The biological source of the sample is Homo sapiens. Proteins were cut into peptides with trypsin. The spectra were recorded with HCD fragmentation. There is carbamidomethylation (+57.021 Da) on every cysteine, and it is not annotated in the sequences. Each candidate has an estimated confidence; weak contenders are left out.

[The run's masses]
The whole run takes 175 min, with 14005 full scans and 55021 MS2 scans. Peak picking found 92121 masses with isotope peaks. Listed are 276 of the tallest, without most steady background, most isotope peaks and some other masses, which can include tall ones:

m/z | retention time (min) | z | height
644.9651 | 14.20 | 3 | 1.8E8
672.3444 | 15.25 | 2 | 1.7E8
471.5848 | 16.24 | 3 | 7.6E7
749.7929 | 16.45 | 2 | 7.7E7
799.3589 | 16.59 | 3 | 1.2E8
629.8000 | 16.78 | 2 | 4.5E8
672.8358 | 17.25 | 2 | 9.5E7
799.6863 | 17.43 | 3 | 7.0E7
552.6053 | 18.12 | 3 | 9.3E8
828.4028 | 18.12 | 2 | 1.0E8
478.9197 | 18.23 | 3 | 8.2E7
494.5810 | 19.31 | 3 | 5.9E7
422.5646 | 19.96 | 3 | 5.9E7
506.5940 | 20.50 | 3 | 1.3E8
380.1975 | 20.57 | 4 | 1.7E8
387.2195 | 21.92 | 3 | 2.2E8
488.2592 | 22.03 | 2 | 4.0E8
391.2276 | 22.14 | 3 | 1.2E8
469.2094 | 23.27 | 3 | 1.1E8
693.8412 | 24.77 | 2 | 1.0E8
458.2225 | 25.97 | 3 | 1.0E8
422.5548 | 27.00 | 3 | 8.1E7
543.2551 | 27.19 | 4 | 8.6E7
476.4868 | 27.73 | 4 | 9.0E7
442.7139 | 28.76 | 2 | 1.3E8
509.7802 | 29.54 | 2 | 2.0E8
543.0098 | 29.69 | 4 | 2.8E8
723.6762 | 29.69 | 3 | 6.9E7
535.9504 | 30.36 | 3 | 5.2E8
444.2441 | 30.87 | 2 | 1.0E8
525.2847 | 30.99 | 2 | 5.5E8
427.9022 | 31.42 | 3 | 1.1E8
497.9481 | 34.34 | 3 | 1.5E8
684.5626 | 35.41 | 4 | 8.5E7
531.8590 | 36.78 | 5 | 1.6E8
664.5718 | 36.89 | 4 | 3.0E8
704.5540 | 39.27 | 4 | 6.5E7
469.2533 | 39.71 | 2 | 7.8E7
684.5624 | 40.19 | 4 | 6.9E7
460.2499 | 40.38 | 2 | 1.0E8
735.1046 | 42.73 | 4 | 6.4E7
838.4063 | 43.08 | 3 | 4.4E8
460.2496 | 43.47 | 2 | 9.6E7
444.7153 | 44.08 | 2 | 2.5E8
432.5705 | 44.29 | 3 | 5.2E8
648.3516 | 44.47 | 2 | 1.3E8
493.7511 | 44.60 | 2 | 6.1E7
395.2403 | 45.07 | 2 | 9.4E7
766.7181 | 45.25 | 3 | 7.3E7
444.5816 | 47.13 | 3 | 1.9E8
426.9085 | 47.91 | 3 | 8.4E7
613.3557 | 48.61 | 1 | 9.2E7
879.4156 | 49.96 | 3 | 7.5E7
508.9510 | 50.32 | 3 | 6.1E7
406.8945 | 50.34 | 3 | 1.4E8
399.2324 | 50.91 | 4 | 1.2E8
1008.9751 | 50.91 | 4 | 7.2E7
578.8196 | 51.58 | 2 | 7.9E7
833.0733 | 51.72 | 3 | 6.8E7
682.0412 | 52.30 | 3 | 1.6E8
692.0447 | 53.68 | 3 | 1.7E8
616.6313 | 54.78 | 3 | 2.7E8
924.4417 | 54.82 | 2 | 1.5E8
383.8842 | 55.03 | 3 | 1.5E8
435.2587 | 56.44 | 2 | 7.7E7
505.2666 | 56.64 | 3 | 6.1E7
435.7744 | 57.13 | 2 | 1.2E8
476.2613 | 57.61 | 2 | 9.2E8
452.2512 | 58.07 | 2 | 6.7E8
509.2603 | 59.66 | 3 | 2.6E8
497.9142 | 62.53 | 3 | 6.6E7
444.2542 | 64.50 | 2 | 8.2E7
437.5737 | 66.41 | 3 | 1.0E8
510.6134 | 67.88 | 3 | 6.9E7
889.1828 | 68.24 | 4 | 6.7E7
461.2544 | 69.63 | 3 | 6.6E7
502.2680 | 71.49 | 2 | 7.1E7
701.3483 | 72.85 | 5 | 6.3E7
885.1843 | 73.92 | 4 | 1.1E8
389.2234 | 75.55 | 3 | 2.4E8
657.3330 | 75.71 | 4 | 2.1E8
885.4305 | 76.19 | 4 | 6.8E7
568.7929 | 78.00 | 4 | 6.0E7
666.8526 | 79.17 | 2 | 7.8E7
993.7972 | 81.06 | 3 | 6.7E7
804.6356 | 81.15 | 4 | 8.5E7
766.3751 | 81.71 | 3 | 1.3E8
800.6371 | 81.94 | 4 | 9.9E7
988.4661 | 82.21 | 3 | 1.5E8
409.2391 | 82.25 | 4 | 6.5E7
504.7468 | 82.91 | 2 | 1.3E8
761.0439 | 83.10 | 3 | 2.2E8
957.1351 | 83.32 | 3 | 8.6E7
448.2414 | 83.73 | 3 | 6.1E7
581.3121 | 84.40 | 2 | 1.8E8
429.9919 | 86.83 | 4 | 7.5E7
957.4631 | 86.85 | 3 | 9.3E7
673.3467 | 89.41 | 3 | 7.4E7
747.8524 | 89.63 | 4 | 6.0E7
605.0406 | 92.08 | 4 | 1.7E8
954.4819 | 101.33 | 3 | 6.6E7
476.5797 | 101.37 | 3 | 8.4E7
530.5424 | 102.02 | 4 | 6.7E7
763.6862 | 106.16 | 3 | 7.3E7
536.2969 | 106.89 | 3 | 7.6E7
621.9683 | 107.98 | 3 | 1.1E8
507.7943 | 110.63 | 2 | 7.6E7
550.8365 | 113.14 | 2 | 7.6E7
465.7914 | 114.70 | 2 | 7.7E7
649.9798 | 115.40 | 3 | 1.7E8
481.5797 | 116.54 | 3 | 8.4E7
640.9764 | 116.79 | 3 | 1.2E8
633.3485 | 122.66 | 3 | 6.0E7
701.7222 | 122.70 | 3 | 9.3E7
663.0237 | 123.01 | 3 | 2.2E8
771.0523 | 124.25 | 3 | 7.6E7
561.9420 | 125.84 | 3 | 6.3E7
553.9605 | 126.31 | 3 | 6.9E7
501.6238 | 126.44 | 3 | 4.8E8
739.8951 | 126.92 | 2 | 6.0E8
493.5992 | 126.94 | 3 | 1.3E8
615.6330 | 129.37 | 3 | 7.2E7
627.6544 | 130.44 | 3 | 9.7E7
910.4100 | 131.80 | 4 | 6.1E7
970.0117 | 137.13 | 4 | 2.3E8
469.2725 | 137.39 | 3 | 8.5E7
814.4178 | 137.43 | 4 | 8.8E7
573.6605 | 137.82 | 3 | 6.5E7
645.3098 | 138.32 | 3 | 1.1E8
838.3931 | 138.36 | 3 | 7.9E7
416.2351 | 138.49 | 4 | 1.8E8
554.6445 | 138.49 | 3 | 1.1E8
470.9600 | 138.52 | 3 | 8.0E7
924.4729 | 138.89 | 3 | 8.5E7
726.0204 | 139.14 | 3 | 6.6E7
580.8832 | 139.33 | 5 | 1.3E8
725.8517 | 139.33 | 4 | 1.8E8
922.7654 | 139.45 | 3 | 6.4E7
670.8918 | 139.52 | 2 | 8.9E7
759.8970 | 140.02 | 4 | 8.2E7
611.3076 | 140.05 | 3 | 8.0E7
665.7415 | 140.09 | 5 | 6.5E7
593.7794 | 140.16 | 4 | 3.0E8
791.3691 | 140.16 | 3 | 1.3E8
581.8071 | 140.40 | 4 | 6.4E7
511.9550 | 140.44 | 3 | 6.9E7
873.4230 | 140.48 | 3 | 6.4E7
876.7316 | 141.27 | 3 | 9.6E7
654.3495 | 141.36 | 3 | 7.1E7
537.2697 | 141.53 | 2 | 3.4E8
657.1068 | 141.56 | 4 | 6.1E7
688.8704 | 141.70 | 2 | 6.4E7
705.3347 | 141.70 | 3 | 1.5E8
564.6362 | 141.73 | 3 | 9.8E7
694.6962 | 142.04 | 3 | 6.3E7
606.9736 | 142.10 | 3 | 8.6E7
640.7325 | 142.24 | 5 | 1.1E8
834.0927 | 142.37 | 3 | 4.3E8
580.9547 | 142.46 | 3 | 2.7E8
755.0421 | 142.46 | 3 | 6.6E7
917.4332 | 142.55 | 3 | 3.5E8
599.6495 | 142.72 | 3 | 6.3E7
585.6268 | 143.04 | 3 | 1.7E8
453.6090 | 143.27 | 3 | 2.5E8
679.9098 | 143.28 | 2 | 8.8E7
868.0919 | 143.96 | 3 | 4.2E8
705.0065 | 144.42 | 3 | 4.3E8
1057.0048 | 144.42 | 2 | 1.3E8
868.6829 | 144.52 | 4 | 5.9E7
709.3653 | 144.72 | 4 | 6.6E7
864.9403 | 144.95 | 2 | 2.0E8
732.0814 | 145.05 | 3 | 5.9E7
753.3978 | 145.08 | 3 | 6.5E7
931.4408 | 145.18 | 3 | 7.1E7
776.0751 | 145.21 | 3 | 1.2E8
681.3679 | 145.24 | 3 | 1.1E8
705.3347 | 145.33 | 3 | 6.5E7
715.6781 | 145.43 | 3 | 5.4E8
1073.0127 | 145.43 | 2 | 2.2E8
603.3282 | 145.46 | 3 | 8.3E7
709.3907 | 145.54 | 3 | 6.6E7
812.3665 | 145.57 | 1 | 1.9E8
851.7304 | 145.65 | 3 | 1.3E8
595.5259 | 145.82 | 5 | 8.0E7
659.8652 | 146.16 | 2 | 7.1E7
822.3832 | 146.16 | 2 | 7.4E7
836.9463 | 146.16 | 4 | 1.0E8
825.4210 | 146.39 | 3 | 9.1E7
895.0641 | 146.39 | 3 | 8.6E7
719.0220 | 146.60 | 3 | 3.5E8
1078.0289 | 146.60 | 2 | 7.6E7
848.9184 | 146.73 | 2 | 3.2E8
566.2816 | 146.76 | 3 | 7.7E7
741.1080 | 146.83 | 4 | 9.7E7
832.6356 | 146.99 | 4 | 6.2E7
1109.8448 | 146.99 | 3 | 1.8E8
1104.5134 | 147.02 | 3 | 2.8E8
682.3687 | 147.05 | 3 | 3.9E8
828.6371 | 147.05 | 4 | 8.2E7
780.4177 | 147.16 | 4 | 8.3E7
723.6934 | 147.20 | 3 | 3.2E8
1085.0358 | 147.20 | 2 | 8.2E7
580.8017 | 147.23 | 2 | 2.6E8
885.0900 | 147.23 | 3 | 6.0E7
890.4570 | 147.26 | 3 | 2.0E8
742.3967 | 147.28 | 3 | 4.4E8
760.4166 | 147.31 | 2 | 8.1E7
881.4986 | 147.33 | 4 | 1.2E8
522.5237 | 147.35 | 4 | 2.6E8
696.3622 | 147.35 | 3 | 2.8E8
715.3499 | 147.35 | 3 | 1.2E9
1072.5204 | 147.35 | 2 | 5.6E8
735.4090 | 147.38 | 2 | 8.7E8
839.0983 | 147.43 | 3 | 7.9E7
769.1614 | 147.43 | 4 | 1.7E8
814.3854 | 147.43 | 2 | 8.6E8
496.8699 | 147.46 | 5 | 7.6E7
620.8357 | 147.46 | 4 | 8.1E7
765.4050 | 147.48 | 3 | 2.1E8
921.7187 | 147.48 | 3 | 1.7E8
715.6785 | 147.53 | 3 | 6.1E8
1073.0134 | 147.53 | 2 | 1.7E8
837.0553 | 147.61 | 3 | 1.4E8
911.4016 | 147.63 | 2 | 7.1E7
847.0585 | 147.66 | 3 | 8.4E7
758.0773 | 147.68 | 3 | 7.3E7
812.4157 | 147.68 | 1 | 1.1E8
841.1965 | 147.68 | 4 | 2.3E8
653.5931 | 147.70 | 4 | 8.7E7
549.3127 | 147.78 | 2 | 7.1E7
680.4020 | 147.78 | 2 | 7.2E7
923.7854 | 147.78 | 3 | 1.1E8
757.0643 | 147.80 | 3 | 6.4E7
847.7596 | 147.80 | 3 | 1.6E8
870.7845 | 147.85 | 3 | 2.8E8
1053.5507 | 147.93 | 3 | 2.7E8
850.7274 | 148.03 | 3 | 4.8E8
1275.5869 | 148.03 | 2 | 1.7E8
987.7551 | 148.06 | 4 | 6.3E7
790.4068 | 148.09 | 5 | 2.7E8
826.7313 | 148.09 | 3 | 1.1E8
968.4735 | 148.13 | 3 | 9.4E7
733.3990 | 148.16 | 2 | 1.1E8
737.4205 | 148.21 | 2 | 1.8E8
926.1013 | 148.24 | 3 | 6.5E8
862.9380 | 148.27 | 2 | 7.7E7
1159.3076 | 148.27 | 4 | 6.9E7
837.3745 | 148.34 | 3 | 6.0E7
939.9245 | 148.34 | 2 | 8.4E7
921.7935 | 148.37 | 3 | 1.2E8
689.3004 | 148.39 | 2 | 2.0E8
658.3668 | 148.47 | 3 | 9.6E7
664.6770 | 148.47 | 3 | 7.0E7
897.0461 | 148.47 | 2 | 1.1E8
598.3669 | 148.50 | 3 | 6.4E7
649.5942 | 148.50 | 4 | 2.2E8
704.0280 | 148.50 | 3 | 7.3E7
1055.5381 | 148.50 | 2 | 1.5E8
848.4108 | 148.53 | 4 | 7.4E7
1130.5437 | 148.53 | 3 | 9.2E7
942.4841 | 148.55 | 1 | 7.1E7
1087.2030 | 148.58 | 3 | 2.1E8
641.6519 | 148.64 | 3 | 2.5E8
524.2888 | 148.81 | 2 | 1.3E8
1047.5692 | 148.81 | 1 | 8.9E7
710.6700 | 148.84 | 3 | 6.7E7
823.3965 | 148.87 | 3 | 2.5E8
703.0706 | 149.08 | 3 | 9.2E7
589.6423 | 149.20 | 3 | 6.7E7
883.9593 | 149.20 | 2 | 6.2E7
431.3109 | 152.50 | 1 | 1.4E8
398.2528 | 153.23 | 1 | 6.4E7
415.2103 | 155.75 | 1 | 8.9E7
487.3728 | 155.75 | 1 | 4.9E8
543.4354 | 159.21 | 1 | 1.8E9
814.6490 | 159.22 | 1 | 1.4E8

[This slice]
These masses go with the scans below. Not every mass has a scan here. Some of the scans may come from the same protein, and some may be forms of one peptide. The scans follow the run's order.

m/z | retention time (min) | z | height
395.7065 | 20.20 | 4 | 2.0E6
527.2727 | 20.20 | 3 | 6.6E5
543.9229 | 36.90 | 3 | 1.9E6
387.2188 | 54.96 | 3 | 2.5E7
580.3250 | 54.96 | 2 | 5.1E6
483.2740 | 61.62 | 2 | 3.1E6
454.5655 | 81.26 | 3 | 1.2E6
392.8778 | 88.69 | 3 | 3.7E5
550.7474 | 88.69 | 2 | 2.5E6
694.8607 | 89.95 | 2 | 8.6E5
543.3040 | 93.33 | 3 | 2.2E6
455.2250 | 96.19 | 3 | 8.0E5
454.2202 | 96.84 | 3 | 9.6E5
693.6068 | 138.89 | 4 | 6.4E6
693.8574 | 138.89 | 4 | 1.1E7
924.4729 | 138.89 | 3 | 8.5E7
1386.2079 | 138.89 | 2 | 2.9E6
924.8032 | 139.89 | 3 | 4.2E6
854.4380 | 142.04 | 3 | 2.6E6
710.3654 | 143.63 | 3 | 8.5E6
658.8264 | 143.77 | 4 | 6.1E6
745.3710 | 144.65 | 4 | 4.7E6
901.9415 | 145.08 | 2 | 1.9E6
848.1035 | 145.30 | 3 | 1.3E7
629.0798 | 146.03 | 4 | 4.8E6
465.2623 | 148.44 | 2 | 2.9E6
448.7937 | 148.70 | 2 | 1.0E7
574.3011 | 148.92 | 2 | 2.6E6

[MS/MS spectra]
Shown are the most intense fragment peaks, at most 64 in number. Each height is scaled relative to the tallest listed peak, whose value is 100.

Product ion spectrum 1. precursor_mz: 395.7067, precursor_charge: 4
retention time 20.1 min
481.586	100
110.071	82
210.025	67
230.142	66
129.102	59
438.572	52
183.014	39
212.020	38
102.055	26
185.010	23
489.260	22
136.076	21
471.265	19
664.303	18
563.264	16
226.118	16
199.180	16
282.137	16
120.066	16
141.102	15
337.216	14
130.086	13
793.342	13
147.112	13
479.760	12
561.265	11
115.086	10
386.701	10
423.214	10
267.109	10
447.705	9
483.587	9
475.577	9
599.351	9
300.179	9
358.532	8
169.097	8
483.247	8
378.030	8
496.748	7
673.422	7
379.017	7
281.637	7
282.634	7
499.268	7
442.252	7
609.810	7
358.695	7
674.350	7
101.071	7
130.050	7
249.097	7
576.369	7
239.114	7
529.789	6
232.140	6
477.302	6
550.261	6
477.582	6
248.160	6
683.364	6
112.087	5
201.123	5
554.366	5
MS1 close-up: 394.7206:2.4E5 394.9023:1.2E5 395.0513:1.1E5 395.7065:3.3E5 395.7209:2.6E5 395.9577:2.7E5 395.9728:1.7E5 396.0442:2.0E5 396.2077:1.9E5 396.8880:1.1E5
Putative peptide: HEAQRLEQEARGR
Certainty: firm
Source protein: Major vault protein (MVP, Q14764)
Assignments: immonium Q = 101.071, immonium E = 102.055, immonium H = 110.071, immonium R-NH3 = 112.087, y3+++ = 130.086, y4++ = 230.142, y2+ = 232.140, a2+ = 239.114, b2-H2O+ = 249.097, b2+ = 267.109, y6++ = 358.695, y7++ = 423.214, y11+++ = 438.572, y4-NH3+ = 442.252, y8++ = 479.760, y12+++ = 481.586, b8++ = 496.748, b9++ = 561.265

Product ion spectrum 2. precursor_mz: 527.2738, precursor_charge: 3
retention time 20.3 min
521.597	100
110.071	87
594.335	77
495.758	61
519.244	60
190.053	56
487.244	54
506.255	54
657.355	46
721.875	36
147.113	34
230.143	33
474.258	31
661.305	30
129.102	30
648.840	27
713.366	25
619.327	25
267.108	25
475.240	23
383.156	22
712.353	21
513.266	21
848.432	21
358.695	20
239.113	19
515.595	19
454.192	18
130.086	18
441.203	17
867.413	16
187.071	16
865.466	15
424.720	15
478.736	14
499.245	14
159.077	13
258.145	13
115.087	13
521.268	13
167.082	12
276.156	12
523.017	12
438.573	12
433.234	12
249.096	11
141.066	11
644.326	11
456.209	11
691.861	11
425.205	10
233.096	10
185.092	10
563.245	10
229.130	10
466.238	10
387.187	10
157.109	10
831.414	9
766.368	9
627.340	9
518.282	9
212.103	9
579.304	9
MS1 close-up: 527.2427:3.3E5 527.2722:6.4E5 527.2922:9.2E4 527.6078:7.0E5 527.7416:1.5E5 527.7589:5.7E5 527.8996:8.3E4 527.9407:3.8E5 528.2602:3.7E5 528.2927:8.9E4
The same neutral mass as scan 1, in a different charge state and at about the same time. Recurring here: scan 1's b2+, y4++, y6++ and y11+++.
Putative peptide: HEAQRLEQEARGR
Certainty: good
Source protein: Major vault protein (MVP, Q14764)
Assignments: immonium H = 110.071, y1-H2O+ = 157.109, y4++ = 230.143, a2+ = 239.113, b2-H2O+ = 249.096, b2+ = 267.108, y6++ = 358.695, y11+++ = 438.573, prec-H2O+++ = 521.268, prec-NH3+++ = 521.597, y11-NH3++ = 648.840, y11++ = 657.355, y12-NH3++ = 713.366, y12++ = 721.875

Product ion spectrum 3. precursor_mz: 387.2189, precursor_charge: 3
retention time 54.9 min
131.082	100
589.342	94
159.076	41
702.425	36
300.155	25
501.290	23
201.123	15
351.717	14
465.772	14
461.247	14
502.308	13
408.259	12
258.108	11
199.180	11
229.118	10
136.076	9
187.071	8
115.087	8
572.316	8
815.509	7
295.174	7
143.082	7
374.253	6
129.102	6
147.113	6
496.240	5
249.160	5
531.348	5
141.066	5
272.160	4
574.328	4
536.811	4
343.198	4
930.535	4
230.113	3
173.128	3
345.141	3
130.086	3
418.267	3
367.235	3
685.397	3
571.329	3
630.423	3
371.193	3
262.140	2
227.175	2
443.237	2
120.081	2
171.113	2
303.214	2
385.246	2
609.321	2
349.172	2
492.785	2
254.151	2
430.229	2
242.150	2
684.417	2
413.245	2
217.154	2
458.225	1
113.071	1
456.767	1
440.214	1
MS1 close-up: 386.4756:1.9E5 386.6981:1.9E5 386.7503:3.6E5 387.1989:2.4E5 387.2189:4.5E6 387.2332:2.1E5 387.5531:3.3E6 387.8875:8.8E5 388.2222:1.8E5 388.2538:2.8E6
Putative peptide: SAADLISQARK
Certainty: firm
Source protein: Dihydropyrimidinase-related protein 3 (DPYSL3, Q14195)
Assignments: internal AA-CO = 115.087, y1-H2O+ = 129.102, y1-NH3+ = 130.086, a2+ = 131.082, b2-H2O+ = 141.066, internal AA = 143.082, y1+ = 147.113, b2+ = 159.076, internal IS-CO = 173.128, internal AD = 187.071, internal LI-CO = 199.180, internal IS = 201.123, internal LI = 227.175, internal DL = 229.118, b3+ = 230.113, internal AAD = 258.108, y5++ = 295.174, internal ADL = 300.155, y2+ = 303.214, b4+ = 345.141, y6++ = 351.717, internal AADL = 371.193, y3+ = 374.253, y7++ = 408.259, a5+ = 430.229, b5-H2O+ = 440.214, internal SQAR = 443.237, y8-H2O++ = 456.767, b5+ = 458.225, y8++ = 465.772, y9++ = 501.290, y4+ = 502.308, y10++ = 536.811, y5-H2O+ = 571.329, y5-NH3+ = 572.316, y5+ = 589.342, y6-H2O+ = 684.417, y6-NH3+ = 685.397, y6+ = 702.425, y7+ = 815.509, y8+ = 930.535

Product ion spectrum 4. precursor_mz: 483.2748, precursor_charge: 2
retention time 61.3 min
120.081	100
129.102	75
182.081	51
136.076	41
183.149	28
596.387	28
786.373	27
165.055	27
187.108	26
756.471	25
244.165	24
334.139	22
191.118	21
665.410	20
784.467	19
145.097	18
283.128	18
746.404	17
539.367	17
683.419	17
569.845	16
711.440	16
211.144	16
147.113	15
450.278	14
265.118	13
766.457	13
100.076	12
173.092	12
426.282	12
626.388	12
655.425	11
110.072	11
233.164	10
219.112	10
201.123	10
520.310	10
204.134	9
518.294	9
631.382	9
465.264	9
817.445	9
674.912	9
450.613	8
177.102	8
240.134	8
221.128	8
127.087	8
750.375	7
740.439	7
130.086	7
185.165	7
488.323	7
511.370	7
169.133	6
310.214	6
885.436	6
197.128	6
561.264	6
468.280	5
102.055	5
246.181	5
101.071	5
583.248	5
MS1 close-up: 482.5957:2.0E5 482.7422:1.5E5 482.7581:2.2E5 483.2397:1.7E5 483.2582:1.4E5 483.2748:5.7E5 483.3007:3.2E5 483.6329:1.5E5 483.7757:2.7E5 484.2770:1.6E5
Putative peptide: VRAVIGSTY
Certainty: firm
Source protein: Major vault protein (MVP, Q14764)
Assignments: immonium Y = 136.076, y1+ = 182.081, y2-H2O+ = 265.118, y2+ = 283.128, b4+ = 426.282, a5+ = 511.370, b5+ = 539.367, b6+ = 596.387, a7+ = 655.425, b7-H2O+ = 665.410, b7+ = 683.419, a8+ = 756.471, b8-H2O+ = 766.457, b8+ = 784.467

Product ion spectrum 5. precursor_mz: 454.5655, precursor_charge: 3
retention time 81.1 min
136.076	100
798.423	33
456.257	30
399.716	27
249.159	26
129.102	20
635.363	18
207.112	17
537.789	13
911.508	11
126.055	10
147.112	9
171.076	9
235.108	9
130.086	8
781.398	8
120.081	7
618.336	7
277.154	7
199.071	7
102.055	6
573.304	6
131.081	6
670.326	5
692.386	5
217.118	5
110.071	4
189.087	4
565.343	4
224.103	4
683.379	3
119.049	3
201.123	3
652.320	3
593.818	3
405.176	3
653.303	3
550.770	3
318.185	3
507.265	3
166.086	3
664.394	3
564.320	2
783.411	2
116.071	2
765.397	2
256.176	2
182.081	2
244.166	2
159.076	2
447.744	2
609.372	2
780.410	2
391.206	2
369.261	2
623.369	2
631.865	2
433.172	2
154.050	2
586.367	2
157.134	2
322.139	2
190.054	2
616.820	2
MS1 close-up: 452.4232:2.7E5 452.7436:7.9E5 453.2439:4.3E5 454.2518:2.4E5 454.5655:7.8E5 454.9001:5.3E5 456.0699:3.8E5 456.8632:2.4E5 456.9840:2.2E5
Putative peptide: ESAYLYARFNK
Certainty: firm
Source protein: Mimecan (OGN, P20774)
Assignments: a1+ = 102.055, immonium F = 120.081, y1-H2O+ = 129.102, y1-NH3+ = 130.086, y2++ = 131.081, immonium Y = 136.076, y1+ = 147.112, internal SA = 159.076, a2+ = 189.087, b2-H2O+ = 199.071, internal AY-CO = 207.112, internal AY = 235.108, internal YL-CO = 249.159, internal YL = 277.154, y5++ = 318.185, internal SAY = 322.139, y6-NH3++ = 391.206, y6++ = 399.716, b4-H2O+ = 433.172, y7-NH3++ = 447.744, y7++ = 456.257, y8++ = 537.789, y4+ = 564.320, y9++ = 573.304, y10++ = 616.820, y5-NH3+ = 618.336, y5+ = 635.363, y6-NH3+ = 781.398, y6+ = 798.423, y7+ = 911.508

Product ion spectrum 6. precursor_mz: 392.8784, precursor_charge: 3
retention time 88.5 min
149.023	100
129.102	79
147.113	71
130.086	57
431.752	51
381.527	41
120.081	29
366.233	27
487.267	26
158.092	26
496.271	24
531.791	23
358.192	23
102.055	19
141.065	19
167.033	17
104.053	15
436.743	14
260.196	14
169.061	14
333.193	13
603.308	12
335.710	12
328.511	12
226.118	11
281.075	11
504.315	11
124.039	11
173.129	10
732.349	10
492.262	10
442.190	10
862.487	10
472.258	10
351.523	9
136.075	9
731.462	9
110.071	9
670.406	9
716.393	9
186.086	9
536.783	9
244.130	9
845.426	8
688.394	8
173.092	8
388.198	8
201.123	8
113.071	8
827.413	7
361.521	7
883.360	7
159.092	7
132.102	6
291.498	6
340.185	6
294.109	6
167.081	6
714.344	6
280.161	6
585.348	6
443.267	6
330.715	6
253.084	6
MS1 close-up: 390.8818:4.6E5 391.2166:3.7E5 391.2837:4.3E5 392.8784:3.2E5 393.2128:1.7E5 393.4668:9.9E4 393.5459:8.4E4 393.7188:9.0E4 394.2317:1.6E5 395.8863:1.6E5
Putative peptide: NAEMARMLLK
Certainty: firm
Source protein: 85/88 kDa calcium-independent phospholipase A2 (PLA2G6, O60733)
Assignments: immonium E = 102.055, immonium M = 104.053, y1-H2O+ = 129.102, y1-NH3+ = 130.086, y1+ = 147.113, a2+ = 158.092, b2-NH3+ = 169.061, b2+ = 186.086, y2+ = 260.196, y5++ = 330.715, y6++ = 366.233, y7++ = 431.752, y8-H2O++ = 487.267, y8++ = 496.271, y4+ = 504.315, y9++ = 531.791, y6+ = 731.462, y7+ = 862.487

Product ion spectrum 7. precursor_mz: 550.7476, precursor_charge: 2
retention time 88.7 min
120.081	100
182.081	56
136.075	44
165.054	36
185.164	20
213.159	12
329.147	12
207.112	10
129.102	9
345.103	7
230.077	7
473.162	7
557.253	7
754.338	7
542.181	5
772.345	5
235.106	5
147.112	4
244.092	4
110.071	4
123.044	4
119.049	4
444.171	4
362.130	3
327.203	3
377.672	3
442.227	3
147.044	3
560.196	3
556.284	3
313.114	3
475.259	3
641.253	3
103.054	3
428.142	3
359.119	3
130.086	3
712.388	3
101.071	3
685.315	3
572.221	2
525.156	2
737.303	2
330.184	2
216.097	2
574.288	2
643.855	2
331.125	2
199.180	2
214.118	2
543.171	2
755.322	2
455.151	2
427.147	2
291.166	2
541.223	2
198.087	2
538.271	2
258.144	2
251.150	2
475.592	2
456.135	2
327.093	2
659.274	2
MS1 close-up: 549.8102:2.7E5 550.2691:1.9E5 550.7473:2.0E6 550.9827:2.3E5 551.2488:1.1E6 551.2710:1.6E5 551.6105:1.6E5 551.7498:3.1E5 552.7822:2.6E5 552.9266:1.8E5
Putative peptide: IVNDDQSFY
Certainty: firm
Source protein: Dihydropyrimidinase-related protein 3 (DPYSL3, Q14195) (or a close relative)
Assignments: immonium Q = 101.071, immonium F = 120.081, immonium Y = 136.075, y1+ = 182.081, a2+ = 185.164, internal QS-H2O = 198.087, internal SF-CO = 207.112, b2+ = 213.159, internal VN = 214.118, internal QS = 216.097, internal ND = 230.077, internal SF = 235.106, internal DQ = 244.092, internal DQS-H2O = 313.114, b3+ = 327.203, y2+ = 329.147, internal DQS = 331.125, internal NDD = 345.103, internal DDQ = 359.119, b4+ = 442.227, internal VNDD = 444.171, internal NDDQ = 473.162, b5+ = 557.253, y5-H2O+ = 641.253, y5+ = 659.274, b6+ = 685.315, b7-H2O+ = 754.338, b7-NH3+ = 755.322, b7+ = 772.345

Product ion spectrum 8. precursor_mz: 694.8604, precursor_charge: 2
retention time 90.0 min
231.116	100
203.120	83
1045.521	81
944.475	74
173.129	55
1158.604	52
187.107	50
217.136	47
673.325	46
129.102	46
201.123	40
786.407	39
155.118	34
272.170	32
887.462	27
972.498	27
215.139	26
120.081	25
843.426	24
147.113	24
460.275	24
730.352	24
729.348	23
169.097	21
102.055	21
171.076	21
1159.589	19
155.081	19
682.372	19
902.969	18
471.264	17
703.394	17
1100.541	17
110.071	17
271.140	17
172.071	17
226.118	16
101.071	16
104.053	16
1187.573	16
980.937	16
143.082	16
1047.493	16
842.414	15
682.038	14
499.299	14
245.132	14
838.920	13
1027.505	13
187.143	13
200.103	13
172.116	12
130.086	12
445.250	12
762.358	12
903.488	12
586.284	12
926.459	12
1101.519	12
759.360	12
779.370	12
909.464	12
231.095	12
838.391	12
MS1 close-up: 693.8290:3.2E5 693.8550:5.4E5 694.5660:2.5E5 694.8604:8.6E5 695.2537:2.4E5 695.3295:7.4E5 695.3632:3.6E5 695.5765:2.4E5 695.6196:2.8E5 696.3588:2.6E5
Putative peptide: VMLTGTLSDRQPA
Certainty: firm
Source protein: 85/88 kDa calcium-independent phospholipase A2 (PLA2G6, O60733)
Assignments: immonium Q = 101.071, immonium M = 104.053, y2-H2O+ = 169.097, y2+ = 187.107, a2+ = 203.120, b2+ = 231.116, b4+ = 445.250, y4+ = 471.264, y5+ = 586.284, y6+ = 673.325, y7+ = 786.407, y8+ = 887.462, y9-H2O+ = 926.459, y9+ = 944.475, y10-H2O+ = 1027.505, y10+ = 1045.521, y11+ = 1158.604

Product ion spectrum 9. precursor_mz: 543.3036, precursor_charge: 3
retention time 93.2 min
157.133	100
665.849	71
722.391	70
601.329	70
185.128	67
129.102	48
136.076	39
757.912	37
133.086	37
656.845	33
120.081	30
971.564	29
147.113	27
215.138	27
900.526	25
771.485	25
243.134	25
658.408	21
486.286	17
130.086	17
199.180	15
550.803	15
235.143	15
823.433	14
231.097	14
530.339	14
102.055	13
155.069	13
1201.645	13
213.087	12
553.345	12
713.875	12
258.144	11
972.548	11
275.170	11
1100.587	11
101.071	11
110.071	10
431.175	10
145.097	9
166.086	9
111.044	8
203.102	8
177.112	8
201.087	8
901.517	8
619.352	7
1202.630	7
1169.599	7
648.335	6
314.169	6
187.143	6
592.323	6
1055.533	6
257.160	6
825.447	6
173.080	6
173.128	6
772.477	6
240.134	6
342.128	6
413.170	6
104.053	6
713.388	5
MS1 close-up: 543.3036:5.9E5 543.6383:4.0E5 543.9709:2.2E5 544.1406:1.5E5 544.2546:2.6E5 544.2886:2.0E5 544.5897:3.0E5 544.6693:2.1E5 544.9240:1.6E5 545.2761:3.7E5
Putative peptide: LAIETEAELQRVQK
Certainty: firm
Source protein: Major vault protein (MVP, Q14764)
Assignments: immonium Q = 101.071, immonium E = 102.055, y1-H2O+ = 129.102, y1-NH3+ = 130.086, y1+ = 147.113, a2+ = 157.133, b2+ = 185.128, internal EA = 201.087, internal ET-CO = 203.102, internal ET-H2O = 213.087, internal IE-CO = 215.138, internal ET = 231.097, internal IE = 243.134, y4-NH3++ = 257.160, y2-NH3+ = 258.144, y2+ = 275.170, internal AIE = 314.169, internal ETEA = 431.175, y8++ = 486.286, y4+ = 530.339, y9++ = 550.803, y10-H2O++ = 592.323, y10++ = 601.329, y11-H2O++ = 656.845, y5+ = 658.408, y11++ = 665.849, y12-H2O++ = 713.388, y12-NH3++ = 713.875, y12++ = 722.391, y13++ = 757.912, y6+ = 771.485, y7+ = 900.526, y8+ = 971.564, y9+ = 1100.587, y10+ = 1201.645

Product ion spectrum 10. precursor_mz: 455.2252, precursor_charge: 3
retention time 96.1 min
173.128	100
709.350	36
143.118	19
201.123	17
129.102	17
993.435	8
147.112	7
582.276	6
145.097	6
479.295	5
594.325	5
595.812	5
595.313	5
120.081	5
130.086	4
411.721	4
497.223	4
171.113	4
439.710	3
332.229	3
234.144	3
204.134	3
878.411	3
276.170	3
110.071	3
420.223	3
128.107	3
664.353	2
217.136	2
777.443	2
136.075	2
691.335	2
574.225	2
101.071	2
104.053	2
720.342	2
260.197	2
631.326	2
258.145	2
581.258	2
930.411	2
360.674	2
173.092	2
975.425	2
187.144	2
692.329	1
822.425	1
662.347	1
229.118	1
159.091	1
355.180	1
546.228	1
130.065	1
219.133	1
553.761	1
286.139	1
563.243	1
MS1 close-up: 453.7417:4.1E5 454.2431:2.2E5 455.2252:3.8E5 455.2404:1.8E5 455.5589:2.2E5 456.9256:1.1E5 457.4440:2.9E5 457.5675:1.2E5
Putative peptide: SLGIDGTHYWSK
Certainty: firm
Source protein: Dihydropyrimidinase-related protein 3 (DPYSL3, Q14195)
Assignments: immonium H = 110.071, y1-H2O+ = 129.102, y1-NH3+ = 130.086, immonium Y = 136.075, internal LG-CO = 143.118, y1+ = 147.112, immonium W = 159.091, internal LG = 171.113, a2+ = 173.128, b2+ = 201.123, internal ID = 229.118, y2+ = 234.144, b3+ = 258.145, internal GID = 286.139, y5++ = 360.674, y3+ = 420.223, y7++ = 439.710, y8++ = 497.223, y9++ = 553.761, y10++ = 582.276, y5+ = 720.342, y7+ = 878.411, y8-H2O+ = 975.425, y8+ = 993.435

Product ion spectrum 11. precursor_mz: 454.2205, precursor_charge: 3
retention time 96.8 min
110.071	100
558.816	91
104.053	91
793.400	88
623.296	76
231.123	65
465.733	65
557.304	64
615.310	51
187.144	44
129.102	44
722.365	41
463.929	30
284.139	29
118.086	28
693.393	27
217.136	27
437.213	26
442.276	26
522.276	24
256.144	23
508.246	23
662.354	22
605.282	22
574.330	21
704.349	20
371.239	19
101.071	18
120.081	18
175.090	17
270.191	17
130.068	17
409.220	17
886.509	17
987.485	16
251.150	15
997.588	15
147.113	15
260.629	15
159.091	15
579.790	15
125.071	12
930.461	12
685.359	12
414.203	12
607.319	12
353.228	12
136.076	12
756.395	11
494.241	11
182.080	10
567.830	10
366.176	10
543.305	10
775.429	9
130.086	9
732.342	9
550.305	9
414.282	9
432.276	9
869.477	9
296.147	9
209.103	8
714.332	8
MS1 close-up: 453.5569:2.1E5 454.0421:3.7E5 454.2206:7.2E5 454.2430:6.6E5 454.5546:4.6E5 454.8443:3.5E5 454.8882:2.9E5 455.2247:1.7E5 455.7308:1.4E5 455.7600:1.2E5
Putative peptide: MADLHAVPRGMY
Certainty: firm
Source protein: Dihydropyrimidinase-related protein 3 (DPYSL3, Q14195)
Assignments: immonium M = 104.053, immonium H = 110.071, immonium Y = 136.076, a2+ = 175.090, y1+ = 182.080, internal VPR = 353.228, internal DLH = 366.176, internal ADLH = 437.213, y8++ = 465.733, y9++ = 522.276, y10++ = 579.790, y11++ = 615.310, y5+ = 623.296, y6+ = 722.365, y7+ = 793.400, y8+ = 930.461

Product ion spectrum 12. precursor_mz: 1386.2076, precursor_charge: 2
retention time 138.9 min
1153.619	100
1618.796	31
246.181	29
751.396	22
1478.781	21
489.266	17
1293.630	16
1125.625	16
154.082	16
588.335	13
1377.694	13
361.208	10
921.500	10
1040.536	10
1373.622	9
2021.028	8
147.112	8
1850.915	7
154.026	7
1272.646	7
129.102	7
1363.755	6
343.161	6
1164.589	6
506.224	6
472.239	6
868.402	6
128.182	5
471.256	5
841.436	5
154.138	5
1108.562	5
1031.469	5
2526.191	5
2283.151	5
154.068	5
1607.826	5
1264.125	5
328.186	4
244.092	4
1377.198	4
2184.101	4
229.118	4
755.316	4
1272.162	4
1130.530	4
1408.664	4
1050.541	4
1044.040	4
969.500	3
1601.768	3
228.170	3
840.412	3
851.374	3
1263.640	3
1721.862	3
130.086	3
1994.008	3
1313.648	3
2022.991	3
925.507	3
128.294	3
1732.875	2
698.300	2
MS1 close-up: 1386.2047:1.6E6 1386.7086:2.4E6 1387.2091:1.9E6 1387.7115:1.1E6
Putative peptide: VEVVEERQAIPLDENEGIYVQDVK
Certainty: firm
Source protein: Major vault protein (MVP, Q14764)
Assignments: y1-H2O+ = 129.102, y1-NH3+ = 130.086, y1+ = 147.112, y2-H2O+ = 228.170, b2+ = 229.118, internal EN = 244.092, y2+ = 246.181, b3+ = 328.186, internal VQD = 343.161, y3+ = 361.208, y4-H2O+ = 471.256, y4-NH3+ = 472.239, y4+ = 489.266, internal YVQD = 506.224, y5+ = 588.335, internal PLDENE = 698.300, y6+ = 751.396, b7+ = 841.436, y8+ = 921.500, b8+ = 969.500, b9+ = 1040.536, y18++ = 1044.040, y9+ = 1050.541, y19++ = 1108.562, a10+ = 1125.625, b10+ = 1153.619, y10+ = 1164.589, y22++ = 1272.162, y11+ = 1293.630, b12+ = 1363.755, prec-H2O++ = 1377.198, prec-NH3++ = 1377.694, y12+ = 1408.664, b13+ = 1478.781, y14-NH3+ = 1601.768, b14+ = 1607.826, y14+ = 1618.796, b15+ = 1721.862, b16+ = 1850.915, b18+ = 2021.028, b20+ = 2283.151

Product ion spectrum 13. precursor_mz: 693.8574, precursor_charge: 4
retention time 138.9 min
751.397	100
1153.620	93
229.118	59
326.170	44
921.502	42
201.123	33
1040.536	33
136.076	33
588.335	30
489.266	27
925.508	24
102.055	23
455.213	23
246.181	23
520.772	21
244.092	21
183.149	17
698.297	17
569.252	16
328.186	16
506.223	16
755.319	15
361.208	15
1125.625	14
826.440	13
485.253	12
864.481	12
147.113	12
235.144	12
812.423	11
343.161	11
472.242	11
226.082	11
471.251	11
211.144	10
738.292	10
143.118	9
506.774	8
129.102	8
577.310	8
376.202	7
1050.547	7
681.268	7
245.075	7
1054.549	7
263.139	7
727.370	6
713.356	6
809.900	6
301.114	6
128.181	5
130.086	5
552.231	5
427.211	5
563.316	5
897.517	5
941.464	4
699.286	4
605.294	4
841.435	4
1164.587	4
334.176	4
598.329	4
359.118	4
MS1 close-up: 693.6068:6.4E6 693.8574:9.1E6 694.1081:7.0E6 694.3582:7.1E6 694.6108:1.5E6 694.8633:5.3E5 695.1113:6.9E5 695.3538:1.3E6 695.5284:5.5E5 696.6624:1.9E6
Putative peptide: VEVVEERQAIPLDENEGIYVQDVK at M+1
Certainty: firm
Source protein: Major vault protein (MVP, Q14764)
Assignments: immonium E = 102.055, y1-H2O+ = 129.102, y1-NH3+ = 130.086, immonium Y = 136.076, y1+ = 147.113, internal IP-CO = 183.149, a2+ = 201.123, internal IP = 211.144, internal EN-H2O = 226.082, b2+ = 229.118, internal YV-CO = 235.144, internal EN = 244.092, internal DE = 245.075, y2+ = 246.181, internal YV = 263.139, internal NEG = 301.114, internal PLD = 326.170, b3+ = 328.186, internal GIY = 334.176, internal VQD = 343.161, internal DEN = 359.118, y3+ = 361.208, y6++ = 376.202, internal PLDE = 455.213, y4-H2O+ = 471.251, y4-NH3+ = 472.242, b8++ = 485.253, y4+ = 489.266, internal YVQD = 506.223, b9++ = 520.772, internal PLDEN = 569.252, b10++ = 577.310, y5+ = 588.335, internal PLDENE = 698.297, y6+ = 751.397, y14++ = 809.900, b7+ = 841.435, y7+ = 864.481, y8+ = 921.502, b9+ = 1040.536, y9+ = 1050.547, a10+ = 1125.625, b10+ = 1153.620, y10+ = 1164.587

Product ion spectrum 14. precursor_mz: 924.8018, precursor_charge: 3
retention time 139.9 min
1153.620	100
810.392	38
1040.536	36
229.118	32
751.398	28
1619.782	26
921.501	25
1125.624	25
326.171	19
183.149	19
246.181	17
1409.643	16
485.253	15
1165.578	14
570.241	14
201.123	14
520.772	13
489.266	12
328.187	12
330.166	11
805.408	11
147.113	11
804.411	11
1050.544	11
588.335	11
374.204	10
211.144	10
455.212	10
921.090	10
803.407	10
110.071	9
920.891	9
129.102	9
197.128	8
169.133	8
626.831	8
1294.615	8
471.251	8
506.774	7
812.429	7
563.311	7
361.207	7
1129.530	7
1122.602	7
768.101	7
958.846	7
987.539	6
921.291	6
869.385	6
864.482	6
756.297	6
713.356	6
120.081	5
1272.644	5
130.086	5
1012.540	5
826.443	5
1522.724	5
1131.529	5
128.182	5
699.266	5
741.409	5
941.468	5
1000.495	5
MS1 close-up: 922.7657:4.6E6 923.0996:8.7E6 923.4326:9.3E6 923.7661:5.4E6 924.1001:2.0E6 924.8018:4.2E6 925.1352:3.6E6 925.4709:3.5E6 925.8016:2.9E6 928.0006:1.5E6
Relative to scan 12, this peptide measures about 0.98 Da heavier. Shared peaks include that scan's y1+, y2+, y3+, y4+, y5+, y6+, y8+ and y9+. Moved by the same mass, divided by the ion's charge: scan 12's y10+ to 1165.578, y11+ to 1294.615, y12+ to 1409.643, y14+ to 1619.782, y22++ to 1272.644.
Putative peptide: VEVVEERQAIPLDEN(deam)EGIYVQDVK
Certainty: firm
Source protein: Major vault protein (MVP, Q14764)
Assignments: y1-H2O+ = 129.102, y1-NH3+ = 130.086, y1+ = 147.113, internal IP-CO = 183.149, a2+ = 201.123, internal IP = 211.144, b2+ = 229.118, y2+ = 246.181, internal PLD = 326.171, b3+ = 328.187, y3+ = 361.207, internal PLDE = 455.212, y4-H2O+ = 471.251, b8++ = 485.253, y4+ = 489.266, b9++ = 520.772, internal PLDEN(deam) = 570.241, y5+ = 588.335, y6+ = 751.398, b14++ = 804.411, y14++ = 810.392, y7+ = 864.482, y8+ = 921.501, a9+ = 1012.540, b9+ = 1040.536, y9+ = 1050.544, a10+ = 1125.624, b10+ = 1153.620, y10+ = 1165.578, y22++ = 1272.644, y11+ = 1294.615, y12+ = 1409.643, y13+ = 1522.724, y14+ = 1619.782

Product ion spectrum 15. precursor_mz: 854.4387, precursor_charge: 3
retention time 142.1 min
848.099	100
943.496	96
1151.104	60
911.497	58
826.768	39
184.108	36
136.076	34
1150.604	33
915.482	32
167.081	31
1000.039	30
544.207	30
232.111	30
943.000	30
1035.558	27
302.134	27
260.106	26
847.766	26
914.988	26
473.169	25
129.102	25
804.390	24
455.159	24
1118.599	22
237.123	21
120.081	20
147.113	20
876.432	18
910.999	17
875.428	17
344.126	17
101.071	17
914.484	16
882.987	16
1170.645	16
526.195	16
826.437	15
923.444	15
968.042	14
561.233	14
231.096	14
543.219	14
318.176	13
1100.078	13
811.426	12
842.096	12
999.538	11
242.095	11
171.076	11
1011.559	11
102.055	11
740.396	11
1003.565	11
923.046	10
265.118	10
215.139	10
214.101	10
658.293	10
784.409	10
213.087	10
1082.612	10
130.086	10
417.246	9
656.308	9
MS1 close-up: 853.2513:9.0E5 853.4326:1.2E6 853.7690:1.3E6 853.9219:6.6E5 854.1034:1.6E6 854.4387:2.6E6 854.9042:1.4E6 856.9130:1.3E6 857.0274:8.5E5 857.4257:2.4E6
Putative peptide: QMTEAIGPSTIRDLAVAGPEM(ox)QVK at M+3
Certainty: fair
Not ruled out: QMTEAIGPSTIRDLAVAGP(ox)EMQVK at M+3, speculative
Source protein: Major vault protein (MVP, Q14764)
Assignments under the best match: a1+ = 101.071, immonium E = 102.055, y1-H2O+ = 129.102, y1-NH3+ = 130.086, y1+ = 147.113, a2+ = 232.111, b2-H2O+ = 242.095, b2+ = 260.106, internal TEA = 302.134, b3-NH3+ = 344.126, b4-NH3+ = 473.169, b5-H2O+ = 543.219, b5-NH3+ = 544.207, b5+ = 561.233, b6-H2O+ = 656.308, y7-CH4SO+ = 740.396, y7+ = 804.390, y8-CH4SO+ = 811.426, prec-NH3+++ = 847.766, prec-NH3+++ M+1 = 848.099, y8+ = 875.428, y8+ M+1 = 876.432, y18-CH4SO++ = 910.999, y18-CH4SO++ M+1 = 911.497, y17++ = 914.484, y17++ M+1 = 914.988, y17++ M+2 = 915.482, y18++ = 943.000, y18++ M+1 = 943.496, y19++ = 999.538, y19++ M+1 = 1000.039

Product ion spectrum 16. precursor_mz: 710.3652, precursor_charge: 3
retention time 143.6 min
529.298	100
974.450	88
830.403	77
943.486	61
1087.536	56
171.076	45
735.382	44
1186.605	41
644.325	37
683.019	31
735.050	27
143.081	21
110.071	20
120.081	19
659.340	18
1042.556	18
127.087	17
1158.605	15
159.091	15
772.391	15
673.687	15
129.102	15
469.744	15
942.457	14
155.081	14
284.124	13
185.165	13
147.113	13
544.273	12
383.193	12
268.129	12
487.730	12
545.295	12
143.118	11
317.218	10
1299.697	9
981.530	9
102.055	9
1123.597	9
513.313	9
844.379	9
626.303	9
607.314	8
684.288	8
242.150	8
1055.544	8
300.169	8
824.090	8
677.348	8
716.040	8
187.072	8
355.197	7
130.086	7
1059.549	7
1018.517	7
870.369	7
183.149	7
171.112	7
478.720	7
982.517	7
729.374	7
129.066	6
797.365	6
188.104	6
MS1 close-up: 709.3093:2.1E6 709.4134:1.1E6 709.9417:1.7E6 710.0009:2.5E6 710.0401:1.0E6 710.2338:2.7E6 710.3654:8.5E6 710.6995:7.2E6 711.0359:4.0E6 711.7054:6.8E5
Putative peptide: GRISVGSDSDLVIWDPDAVK
Certainty: firm
Source protein: Dihydropyrimidinase-related protein 3 (DPYSL3, Q14195)
Assignments: y1-H2O+ = 129.102, y1-NH3+ = 130.086, internal AV-CO = 143.118, y1+ = 147.113, immonium W = 159.091, internal AV = 171.112, internal DA = 187.072, internal PDA = 284.124, internal IW = 300.169, y3+ = 317.218, internal PDAV = 383.193, b10-H2O++ = 478.720, b10++ = 487.730, b5+ = 513.313, y5+ = 529.298, b11++ = 544.273, y6+ = 644.325, b8+ = 772.391, y7+ = 830.403, b18++ = 942.457, y8+ = 943.486, b10+ = 974.450, y9+ = 1042.556, b11+ = 1087.536, a12+ = 1158.605, b12+ = 1186.605, b13+ = 1299.697

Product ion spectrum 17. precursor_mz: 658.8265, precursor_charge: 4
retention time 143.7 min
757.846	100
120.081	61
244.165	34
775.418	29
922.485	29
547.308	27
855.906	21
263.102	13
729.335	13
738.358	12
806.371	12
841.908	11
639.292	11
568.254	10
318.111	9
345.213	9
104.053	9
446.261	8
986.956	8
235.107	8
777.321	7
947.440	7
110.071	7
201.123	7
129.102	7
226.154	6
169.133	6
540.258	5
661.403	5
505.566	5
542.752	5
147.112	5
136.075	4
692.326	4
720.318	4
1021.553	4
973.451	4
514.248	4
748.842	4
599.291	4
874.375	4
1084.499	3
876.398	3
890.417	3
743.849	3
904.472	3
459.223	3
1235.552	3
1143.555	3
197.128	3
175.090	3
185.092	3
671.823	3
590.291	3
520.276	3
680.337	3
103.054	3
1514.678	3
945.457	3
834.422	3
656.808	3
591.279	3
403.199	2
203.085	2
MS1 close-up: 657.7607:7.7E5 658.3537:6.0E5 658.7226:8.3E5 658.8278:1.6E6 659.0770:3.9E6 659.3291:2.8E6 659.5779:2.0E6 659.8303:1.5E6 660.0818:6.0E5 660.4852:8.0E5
Putative peptide: MADLHAVPRGMYDGPVFDLTTTPK
Certainty: firm
Source protein: Dihydropyrimidinase-related protein 3 (DPYSL3, Q14195)
Assignments: immonium M = 104.053, immonium H = 110.071, immonium F = 120.081, y1-H2O+ = 129.102, immonium Y = 136.075, y1+ = 147.112, internal VP-CO = 169.133, a2+ = 175.090, internal VP = 197.128, b2+ = 203.085, y2-H2O+ = 226.154, internal FD-CO = 235.107, y2+ = 244.165, internal FD = 263.102, b3+ = 318.111, y3+ = 345.213, y4+ = 446.261, internal PVFD = 459.223, b14+++ = 505.566, a5+ = 540.258, y5+ = 547.308, b5+ = 568.254, b11++ = 590.291, b6+ = 639.292, b12++ = 671.823, b13++ = 729.335, b7+ = 738.358, b14-H2O++ = 748.842, b14++ = 757.846, y7+ = 775.418, b15++ = 806.371, y23+++ = 834.422, b16++ = 855.906, y8-H2O+ = 904.472, y8+ = 922.485, b18++ = 986.956, y9+ = 1021.553, b14+ = 1514.678

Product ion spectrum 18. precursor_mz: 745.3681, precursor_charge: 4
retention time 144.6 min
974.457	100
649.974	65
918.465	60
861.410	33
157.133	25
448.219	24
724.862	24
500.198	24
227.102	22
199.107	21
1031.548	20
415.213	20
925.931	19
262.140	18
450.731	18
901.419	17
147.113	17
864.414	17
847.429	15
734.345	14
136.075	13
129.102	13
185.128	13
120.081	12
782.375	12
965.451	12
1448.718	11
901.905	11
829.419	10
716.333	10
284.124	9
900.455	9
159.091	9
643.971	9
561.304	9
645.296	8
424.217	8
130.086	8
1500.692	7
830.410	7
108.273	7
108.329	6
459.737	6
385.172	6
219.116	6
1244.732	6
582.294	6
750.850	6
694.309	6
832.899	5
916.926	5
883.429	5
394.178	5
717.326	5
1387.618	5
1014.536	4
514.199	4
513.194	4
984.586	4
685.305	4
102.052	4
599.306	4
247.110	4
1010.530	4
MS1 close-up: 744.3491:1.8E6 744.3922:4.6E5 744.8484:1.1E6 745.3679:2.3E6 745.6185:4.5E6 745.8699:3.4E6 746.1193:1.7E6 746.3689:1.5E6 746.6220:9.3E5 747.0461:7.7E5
Putative peptide: AIGKDNFTAIPEGTN(deam)GVEERMSVIWDK
Certainty: firm
Source protein: Dihydropyrimidinase-related protein 3 (DPYSL3, Q14195)
Assignments: immonium F = 120.081, y1-H2O+ = 129.102, y1-NH3+ = 130.086, y1+ = 147.113, a2+ = 157.133, immonium W = 159.091, b2+ = 185.128, internal PE-CO = 199.107, internal PE = 227.102, y2+ = 262.140, internal PEG = 284.124, internal PEGT = 385.172, b8-H2O++ = 415.213, b8++ = 424.217, y3+ = 448.219, b9-H2O++ = 450.731, b9++ = 459.737, internal PEGTN(deam) = 500.198, y4+ = 561.304, y9++ = 582.294, y17+++ = 649.974, y12++ = 724.862, y13++ = 782.375, b8-H2O+ = 829.419, b8-NH3+ = 830.410, y14++ = 832.899, b8+ = 847.429, y15++ = 861.410, b9-H2O+ = 900.455, y16-H2O++ = 916.926, b9+ = 918.465, y16++ = 925.931, y17-H2O++ = 965.451, y17++ = 974.457, b10+ = 1031.548, y12+ = 1448.718

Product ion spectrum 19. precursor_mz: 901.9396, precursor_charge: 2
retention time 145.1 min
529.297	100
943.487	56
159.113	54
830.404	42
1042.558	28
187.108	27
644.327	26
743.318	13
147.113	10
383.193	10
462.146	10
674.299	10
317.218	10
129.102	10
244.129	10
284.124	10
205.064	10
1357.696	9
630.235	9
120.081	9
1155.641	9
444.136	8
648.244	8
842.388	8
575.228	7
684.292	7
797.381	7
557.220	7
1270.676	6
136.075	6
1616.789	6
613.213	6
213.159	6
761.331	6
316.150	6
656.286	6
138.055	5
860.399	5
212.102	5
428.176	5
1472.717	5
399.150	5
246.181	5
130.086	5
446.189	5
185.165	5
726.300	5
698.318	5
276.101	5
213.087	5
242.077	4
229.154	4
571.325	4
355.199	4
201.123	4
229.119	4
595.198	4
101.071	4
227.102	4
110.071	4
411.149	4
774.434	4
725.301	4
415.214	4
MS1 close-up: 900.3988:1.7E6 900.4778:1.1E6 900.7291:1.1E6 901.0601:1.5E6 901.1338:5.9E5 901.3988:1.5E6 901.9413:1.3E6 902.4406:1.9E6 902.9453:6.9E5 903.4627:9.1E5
Compared with scan 16, this peptide measures about 326.21 Da lighter. Shared peaks include scan 16's y1+, y3+, y5+, y6+, y7+, y8+ and y9+. Shifted by that mass: scan 16's b5+ to 187.108 (b2+ here), b8+ to 446.189 (b5+ here), b10+ to 648.244 (b7+ here), b11+ to 761.331 (b8+ here), b12+ to 860.399 (b9+ here).
Putative peptide: SVGSDSDLVIWDPDAVK
Certainty: firm
Source protein: Dihydropyrimidinase-related protein 3 (DPYSL3, Q14195)
Assignments: y1-H2O+ = 129.102, y1-NH3+ = 130.086, y1+ = 147.113, a2+ = 159.113, internal LV-CO = 185.165, b2+ = 187.108, internal DL-CO = 201.123, internal DP = 213.087, internal LV = 213.159, internal DL = 229.119, y2-NH3+ = 229.154, b3+ = 244.129, y2+ = 246.181, internal PDA = 284.124, internal SDL = 316.150, y3+ = 317.218, internal PDAV = 383.193, internal DPDA = 399.150, y4-NH3+ = 415.214, b5-H2O+ = 428.176, b5+ = 446.189, y5+ = 529.297, b7-H2O+ = 630.235, y6+ = 644.327, b7+ = 648.244, b8-H2O+ = 743.318, b8+ = 761.331, y7+ = 830.404, b9-H2O+ = 842.388, b9+ = 860.399, y8+ = 943.487, y9+ = 1042.558, y10+ = 1155.641, y11+ = 1270.676, y12+ = 1357.696, y13+ = 1472.717, y15+ = 1616.789

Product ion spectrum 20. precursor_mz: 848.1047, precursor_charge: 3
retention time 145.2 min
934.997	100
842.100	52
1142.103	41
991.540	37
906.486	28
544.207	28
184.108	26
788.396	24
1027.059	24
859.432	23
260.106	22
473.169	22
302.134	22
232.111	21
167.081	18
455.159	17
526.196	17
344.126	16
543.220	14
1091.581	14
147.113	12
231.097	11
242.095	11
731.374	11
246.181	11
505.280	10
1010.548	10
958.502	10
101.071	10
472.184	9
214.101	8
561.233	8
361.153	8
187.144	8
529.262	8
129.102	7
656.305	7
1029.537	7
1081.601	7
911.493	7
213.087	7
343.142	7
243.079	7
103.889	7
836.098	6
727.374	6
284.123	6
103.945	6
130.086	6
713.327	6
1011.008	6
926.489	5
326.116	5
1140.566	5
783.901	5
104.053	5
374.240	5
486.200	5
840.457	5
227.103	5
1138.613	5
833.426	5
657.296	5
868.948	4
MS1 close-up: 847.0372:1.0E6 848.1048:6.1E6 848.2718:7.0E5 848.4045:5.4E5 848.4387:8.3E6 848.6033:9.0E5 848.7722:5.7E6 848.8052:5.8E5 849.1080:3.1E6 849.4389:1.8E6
Putative peptide: QMTEAIGPSTIRDLAVAGPEMQVK
Certainty: firm
Source protein: Major vault protein (MVP, Q14764)
Assignments: a1+ = 101.071, immonium M = 104.053, y1-H2O+ = 129.102, y1-NH3+ = 130.086, y1+ = 147.113, internal TE-H2O = 213.087, internal PE = 227.103, internal TE = 231.097, a2+ = 232.111, b2-H2O+ = 242.095, b2-NH3+ = 243.079, y2+ = 246.181, b2+ = 260.106, internal GPE = 284.123, internal TEA = 302.134, b3-H2O+ = 343.142, b3-NH3+ = 344.126, b3+ = 361.153, y3+ = 374.240, b4-H2O+ = 472.184, b4-NH3+ = 473.169, internal PEMQ = 486.200, y4+ = 505.280, b5-H2O+ = 543.220, b5-NH3+ = 544.207, b5+ = 561.233, b6-H2O+ = 656.305, b6-NH3+ = 657.296, b7-H2O+ = 713.327, y6+ = 731.374, b15-H2O++ = 783.901, y7+ = 788.396, prec-H2O+++ = 842.100, y8+ = 859.432, b17-H2O++ = 868.948, y18-NH3++ = 926.489, y18++ = 934.997, y9+ = 958.502, y19++ = 991.540, b20-NH3++ = 1011.008, y20++ = 1027.059, y10+ = 1029.537, y21++ = 1091.581, y22++ = 1142.103

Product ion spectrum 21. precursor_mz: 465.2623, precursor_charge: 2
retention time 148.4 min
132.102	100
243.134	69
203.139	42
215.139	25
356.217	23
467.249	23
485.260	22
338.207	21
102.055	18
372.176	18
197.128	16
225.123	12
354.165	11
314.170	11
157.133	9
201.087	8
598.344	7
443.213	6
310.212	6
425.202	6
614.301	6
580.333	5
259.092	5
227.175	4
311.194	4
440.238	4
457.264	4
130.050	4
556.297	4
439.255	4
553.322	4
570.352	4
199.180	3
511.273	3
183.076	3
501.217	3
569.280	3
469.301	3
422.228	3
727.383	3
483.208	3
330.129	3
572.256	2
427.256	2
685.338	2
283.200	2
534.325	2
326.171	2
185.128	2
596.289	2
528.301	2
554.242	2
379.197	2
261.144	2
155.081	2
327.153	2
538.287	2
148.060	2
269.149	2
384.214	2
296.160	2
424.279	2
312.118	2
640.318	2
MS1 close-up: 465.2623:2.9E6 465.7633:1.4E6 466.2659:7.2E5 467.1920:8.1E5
Putative peptide: ELLELEAL
Certainty: firm
Source protein: Major vault protein (MVP, Q14764)
Assignments: a1+ = 102.055, y1+ = 132.102, internal EA-H2O = 183.076, y2-H2O+ = 185.128, internal LL-CO = 199.180, internal EA = 201.087, y2+ = 203.139, a2+ = 215.139, b2-H2O+ = 225.123, internal LL = 227.175, b2+ = 243.134, y3-H2O+ = 314.170, b3-H2O+ = 338.207, internal ELE-H2O = 354.165, b3+ = 356.217, internal ELE = 372.176, y4-H2O+ = 427.256, internal ELEA = 443.213, a4+ = 457.264, b4-H2O+ = 467.249, internal LLEL = 469.301, b4+ = 485.260, y5-H2O+ = 556.297, a5+ = 570.352, b5-H2O+ = 580.333, b5+ = 598.344, b6+ = 727.383

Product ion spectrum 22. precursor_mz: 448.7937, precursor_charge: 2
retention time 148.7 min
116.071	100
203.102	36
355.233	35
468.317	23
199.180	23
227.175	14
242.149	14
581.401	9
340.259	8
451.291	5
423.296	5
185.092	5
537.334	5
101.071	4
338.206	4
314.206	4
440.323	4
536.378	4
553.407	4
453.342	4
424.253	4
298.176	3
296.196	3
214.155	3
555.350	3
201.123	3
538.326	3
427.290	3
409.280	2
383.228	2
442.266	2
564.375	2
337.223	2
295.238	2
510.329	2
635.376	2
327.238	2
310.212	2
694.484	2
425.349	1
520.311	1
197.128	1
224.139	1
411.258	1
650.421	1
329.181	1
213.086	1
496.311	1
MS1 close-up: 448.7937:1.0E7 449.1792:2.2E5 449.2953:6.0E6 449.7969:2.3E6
Putative peptide: LIQLLLSP
Certainty: firm
Source protein: 85/88 kDa calcium-independent phospholipase A2 (PLA2G6, O60733)
Assignments: immonium Q = 101.071, y1+ = 116.071, y2-H2O+ = 185.092, a2+ = 199.180, internal LS = 201.123, y2+ = 203.102, internal IQ-CO = 214.155, b2+ = 227.175, internal IQ = 242.149, internal LLS-H2O = 296.196, y3-H2O+ = 298.176, internal LLS = 314.206, a3+ = 327.238, b3-H2O+ = 337.223, b3-NH3+ = 338.206, internal LLL = 340.259, b3+ = 355.233, y4-H2O+ = 411.258, internal LLLS = 427.290, a4+ = 440.323, b4-NH3+ = 451.291, b4+ = 468.317, a5+ = 553.407, b5-NH3+ = 564.375, b5+ = 581.401, b6+ = 694.484

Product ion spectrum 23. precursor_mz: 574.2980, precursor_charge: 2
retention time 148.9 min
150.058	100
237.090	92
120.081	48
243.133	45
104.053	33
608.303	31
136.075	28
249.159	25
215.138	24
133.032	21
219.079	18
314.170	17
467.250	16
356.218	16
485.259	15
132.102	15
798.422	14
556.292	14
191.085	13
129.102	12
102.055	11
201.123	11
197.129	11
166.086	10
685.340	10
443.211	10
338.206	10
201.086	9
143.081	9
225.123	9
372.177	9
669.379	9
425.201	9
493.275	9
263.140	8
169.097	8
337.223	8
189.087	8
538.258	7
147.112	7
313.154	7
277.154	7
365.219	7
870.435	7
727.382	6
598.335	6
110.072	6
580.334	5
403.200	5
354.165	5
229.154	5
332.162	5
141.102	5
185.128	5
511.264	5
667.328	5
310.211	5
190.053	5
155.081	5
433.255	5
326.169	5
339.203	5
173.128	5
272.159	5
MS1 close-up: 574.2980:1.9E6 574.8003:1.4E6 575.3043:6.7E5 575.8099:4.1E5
Against scan 21, this peptide measures about 218.07 Da heavier. Shared peaks include scan 21's b2+, b3+, b4+ and b6+.
Putative peptide: ELLELEALSM
Certainty: firm
Source protein: Major vault protein (MVP, Q14764)
Assignments: a1+ = 102.055, immonium M = 104.053, y1+ = 150.058, internal LS-CO = 173.128, internal AL = 185.128, internal EA = 201.086, internal LS = 201.123, a2+ = 215.138, y2-H2O+ = 219.079, b2-H2O+ = 225.123, y2+ = 237.090, b2+ = 243.133, internal ALS = 272.159, internal LEA = 314.170, y3-H2O+ = 332.162, b3-H2O+ = 338.206, internal ELE-H2O = 354.165, b3+ = 356.218, internal ELE = 372.177, y4-H2O+ = 403.200, internal ELEA = 443.211, b4-H2O+ = 467.250, b4+ = 485.259, b5-H2O+ = 580.334, b6+ = 727.382, b7+ = 798.422

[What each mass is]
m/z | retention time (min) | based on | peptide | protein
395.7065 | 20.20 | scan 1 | HEAQRLEQEARGR | MVP
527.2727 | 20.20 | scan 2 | HEAQRLEQEARGR | MVP
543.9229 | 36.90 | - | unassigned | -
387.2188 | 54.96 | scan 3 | SAADLISQARK | DPYSL3
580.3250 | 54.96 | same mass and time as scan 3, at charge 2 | SAADLISQARK | DPYSL3
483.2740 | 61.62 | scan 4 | VRAVIGSTY | MVP
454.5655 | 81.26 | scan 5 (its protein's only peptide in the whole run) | ESAYLYARFNK | OGN (rests on one peptide)
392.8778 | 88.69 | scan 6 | NAEMARMLLK | PLA2G6
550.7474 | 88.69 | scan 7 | IVNDDQSFY | DPYSL3 (or a close relative)
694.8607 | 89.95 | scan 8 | VMLTGTLSDRQPA | PLA2G6
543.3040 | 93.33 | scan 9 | LAIETEAELQRVQK | MVP
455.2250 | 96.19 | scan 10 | SLGIDGTHYWSK | DPYSL3
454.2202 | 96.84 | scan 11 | MADLHAVPRGMY | DPYSL3
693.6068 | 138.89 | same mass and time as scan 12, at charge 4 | VEVVEERQAIPLDENEGIYVQDVK | MVP
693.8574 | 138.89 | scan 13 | VEVVEERQAIPLDENEGIYVQDVK at M+1 | MVP
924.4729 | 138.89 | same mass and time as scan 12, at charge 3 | VEVVEERQAIPLDENEGIYVQDVK | MVP
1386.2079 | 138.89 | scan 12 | VEVVEERQAIPLDENEGIYVQDVK | MVP
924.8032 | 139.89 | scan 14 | VEVVEERQAIPLDEN(deam)EGIYVQDVK | MVP
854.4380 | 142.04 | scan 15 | QMTEAIGPSTIRDLAVAGPEM(ox)QVK at M+3 (site uncertain) | MVP
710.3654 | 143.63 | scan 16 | GRISVGSDSDLVIWDPDAVK | DPYSL3
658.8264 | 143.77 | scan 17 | MADLHAVPRGMYDGPVFDLTTTPK | DPYSL3
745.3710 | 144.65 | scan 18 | AIGKDNFTAIPEGTN(deam)GVEERMSVIWDK | DPYSL3
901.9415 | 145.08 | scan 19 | SVGSDSDLVIWDPDAVK | DPYSL3
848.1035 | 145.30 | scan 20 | QMTEAIGPSTIRDLAVAGPEMQVK | MVP
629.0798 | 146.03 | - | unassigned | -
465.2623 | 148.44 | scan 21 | ELLELEAL | MVP
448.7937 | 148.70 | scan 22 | LIQLLLSP | PLA2G6
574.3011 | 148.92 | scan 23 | ELLELEALSM | MVP

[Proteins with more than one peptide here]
- Scans 1, 2, 4, 9, 12, 13, 14, 15, 20, 21 and 23: 7 peptides of Major vault protein (MVP, Q14764). These scans cover residues 371-394, 398-406, 675-687, 705-714, 751-764 and 797-820 of its 893 residues.
- Scans 3, 7, 10, 11, 16, 17, 18 and 19: 8 peptides of Dihydropyrimidinase-related protein 3 (DPYSL3, Q14195). These scans cover residues 24-32, 259-269, 282-293, 342-368, 399-418 and 488-511 of its 570 residues. 1 of the peptides could also come from a close relative.
- Scans 6, 8 and 22: 3 peptides of 85/88 kDa calcium-independent phospholipase A2 (PLA2G6, O60733). These scans cover residues 296-305, 582-594 and 799-806 of its 806 residues.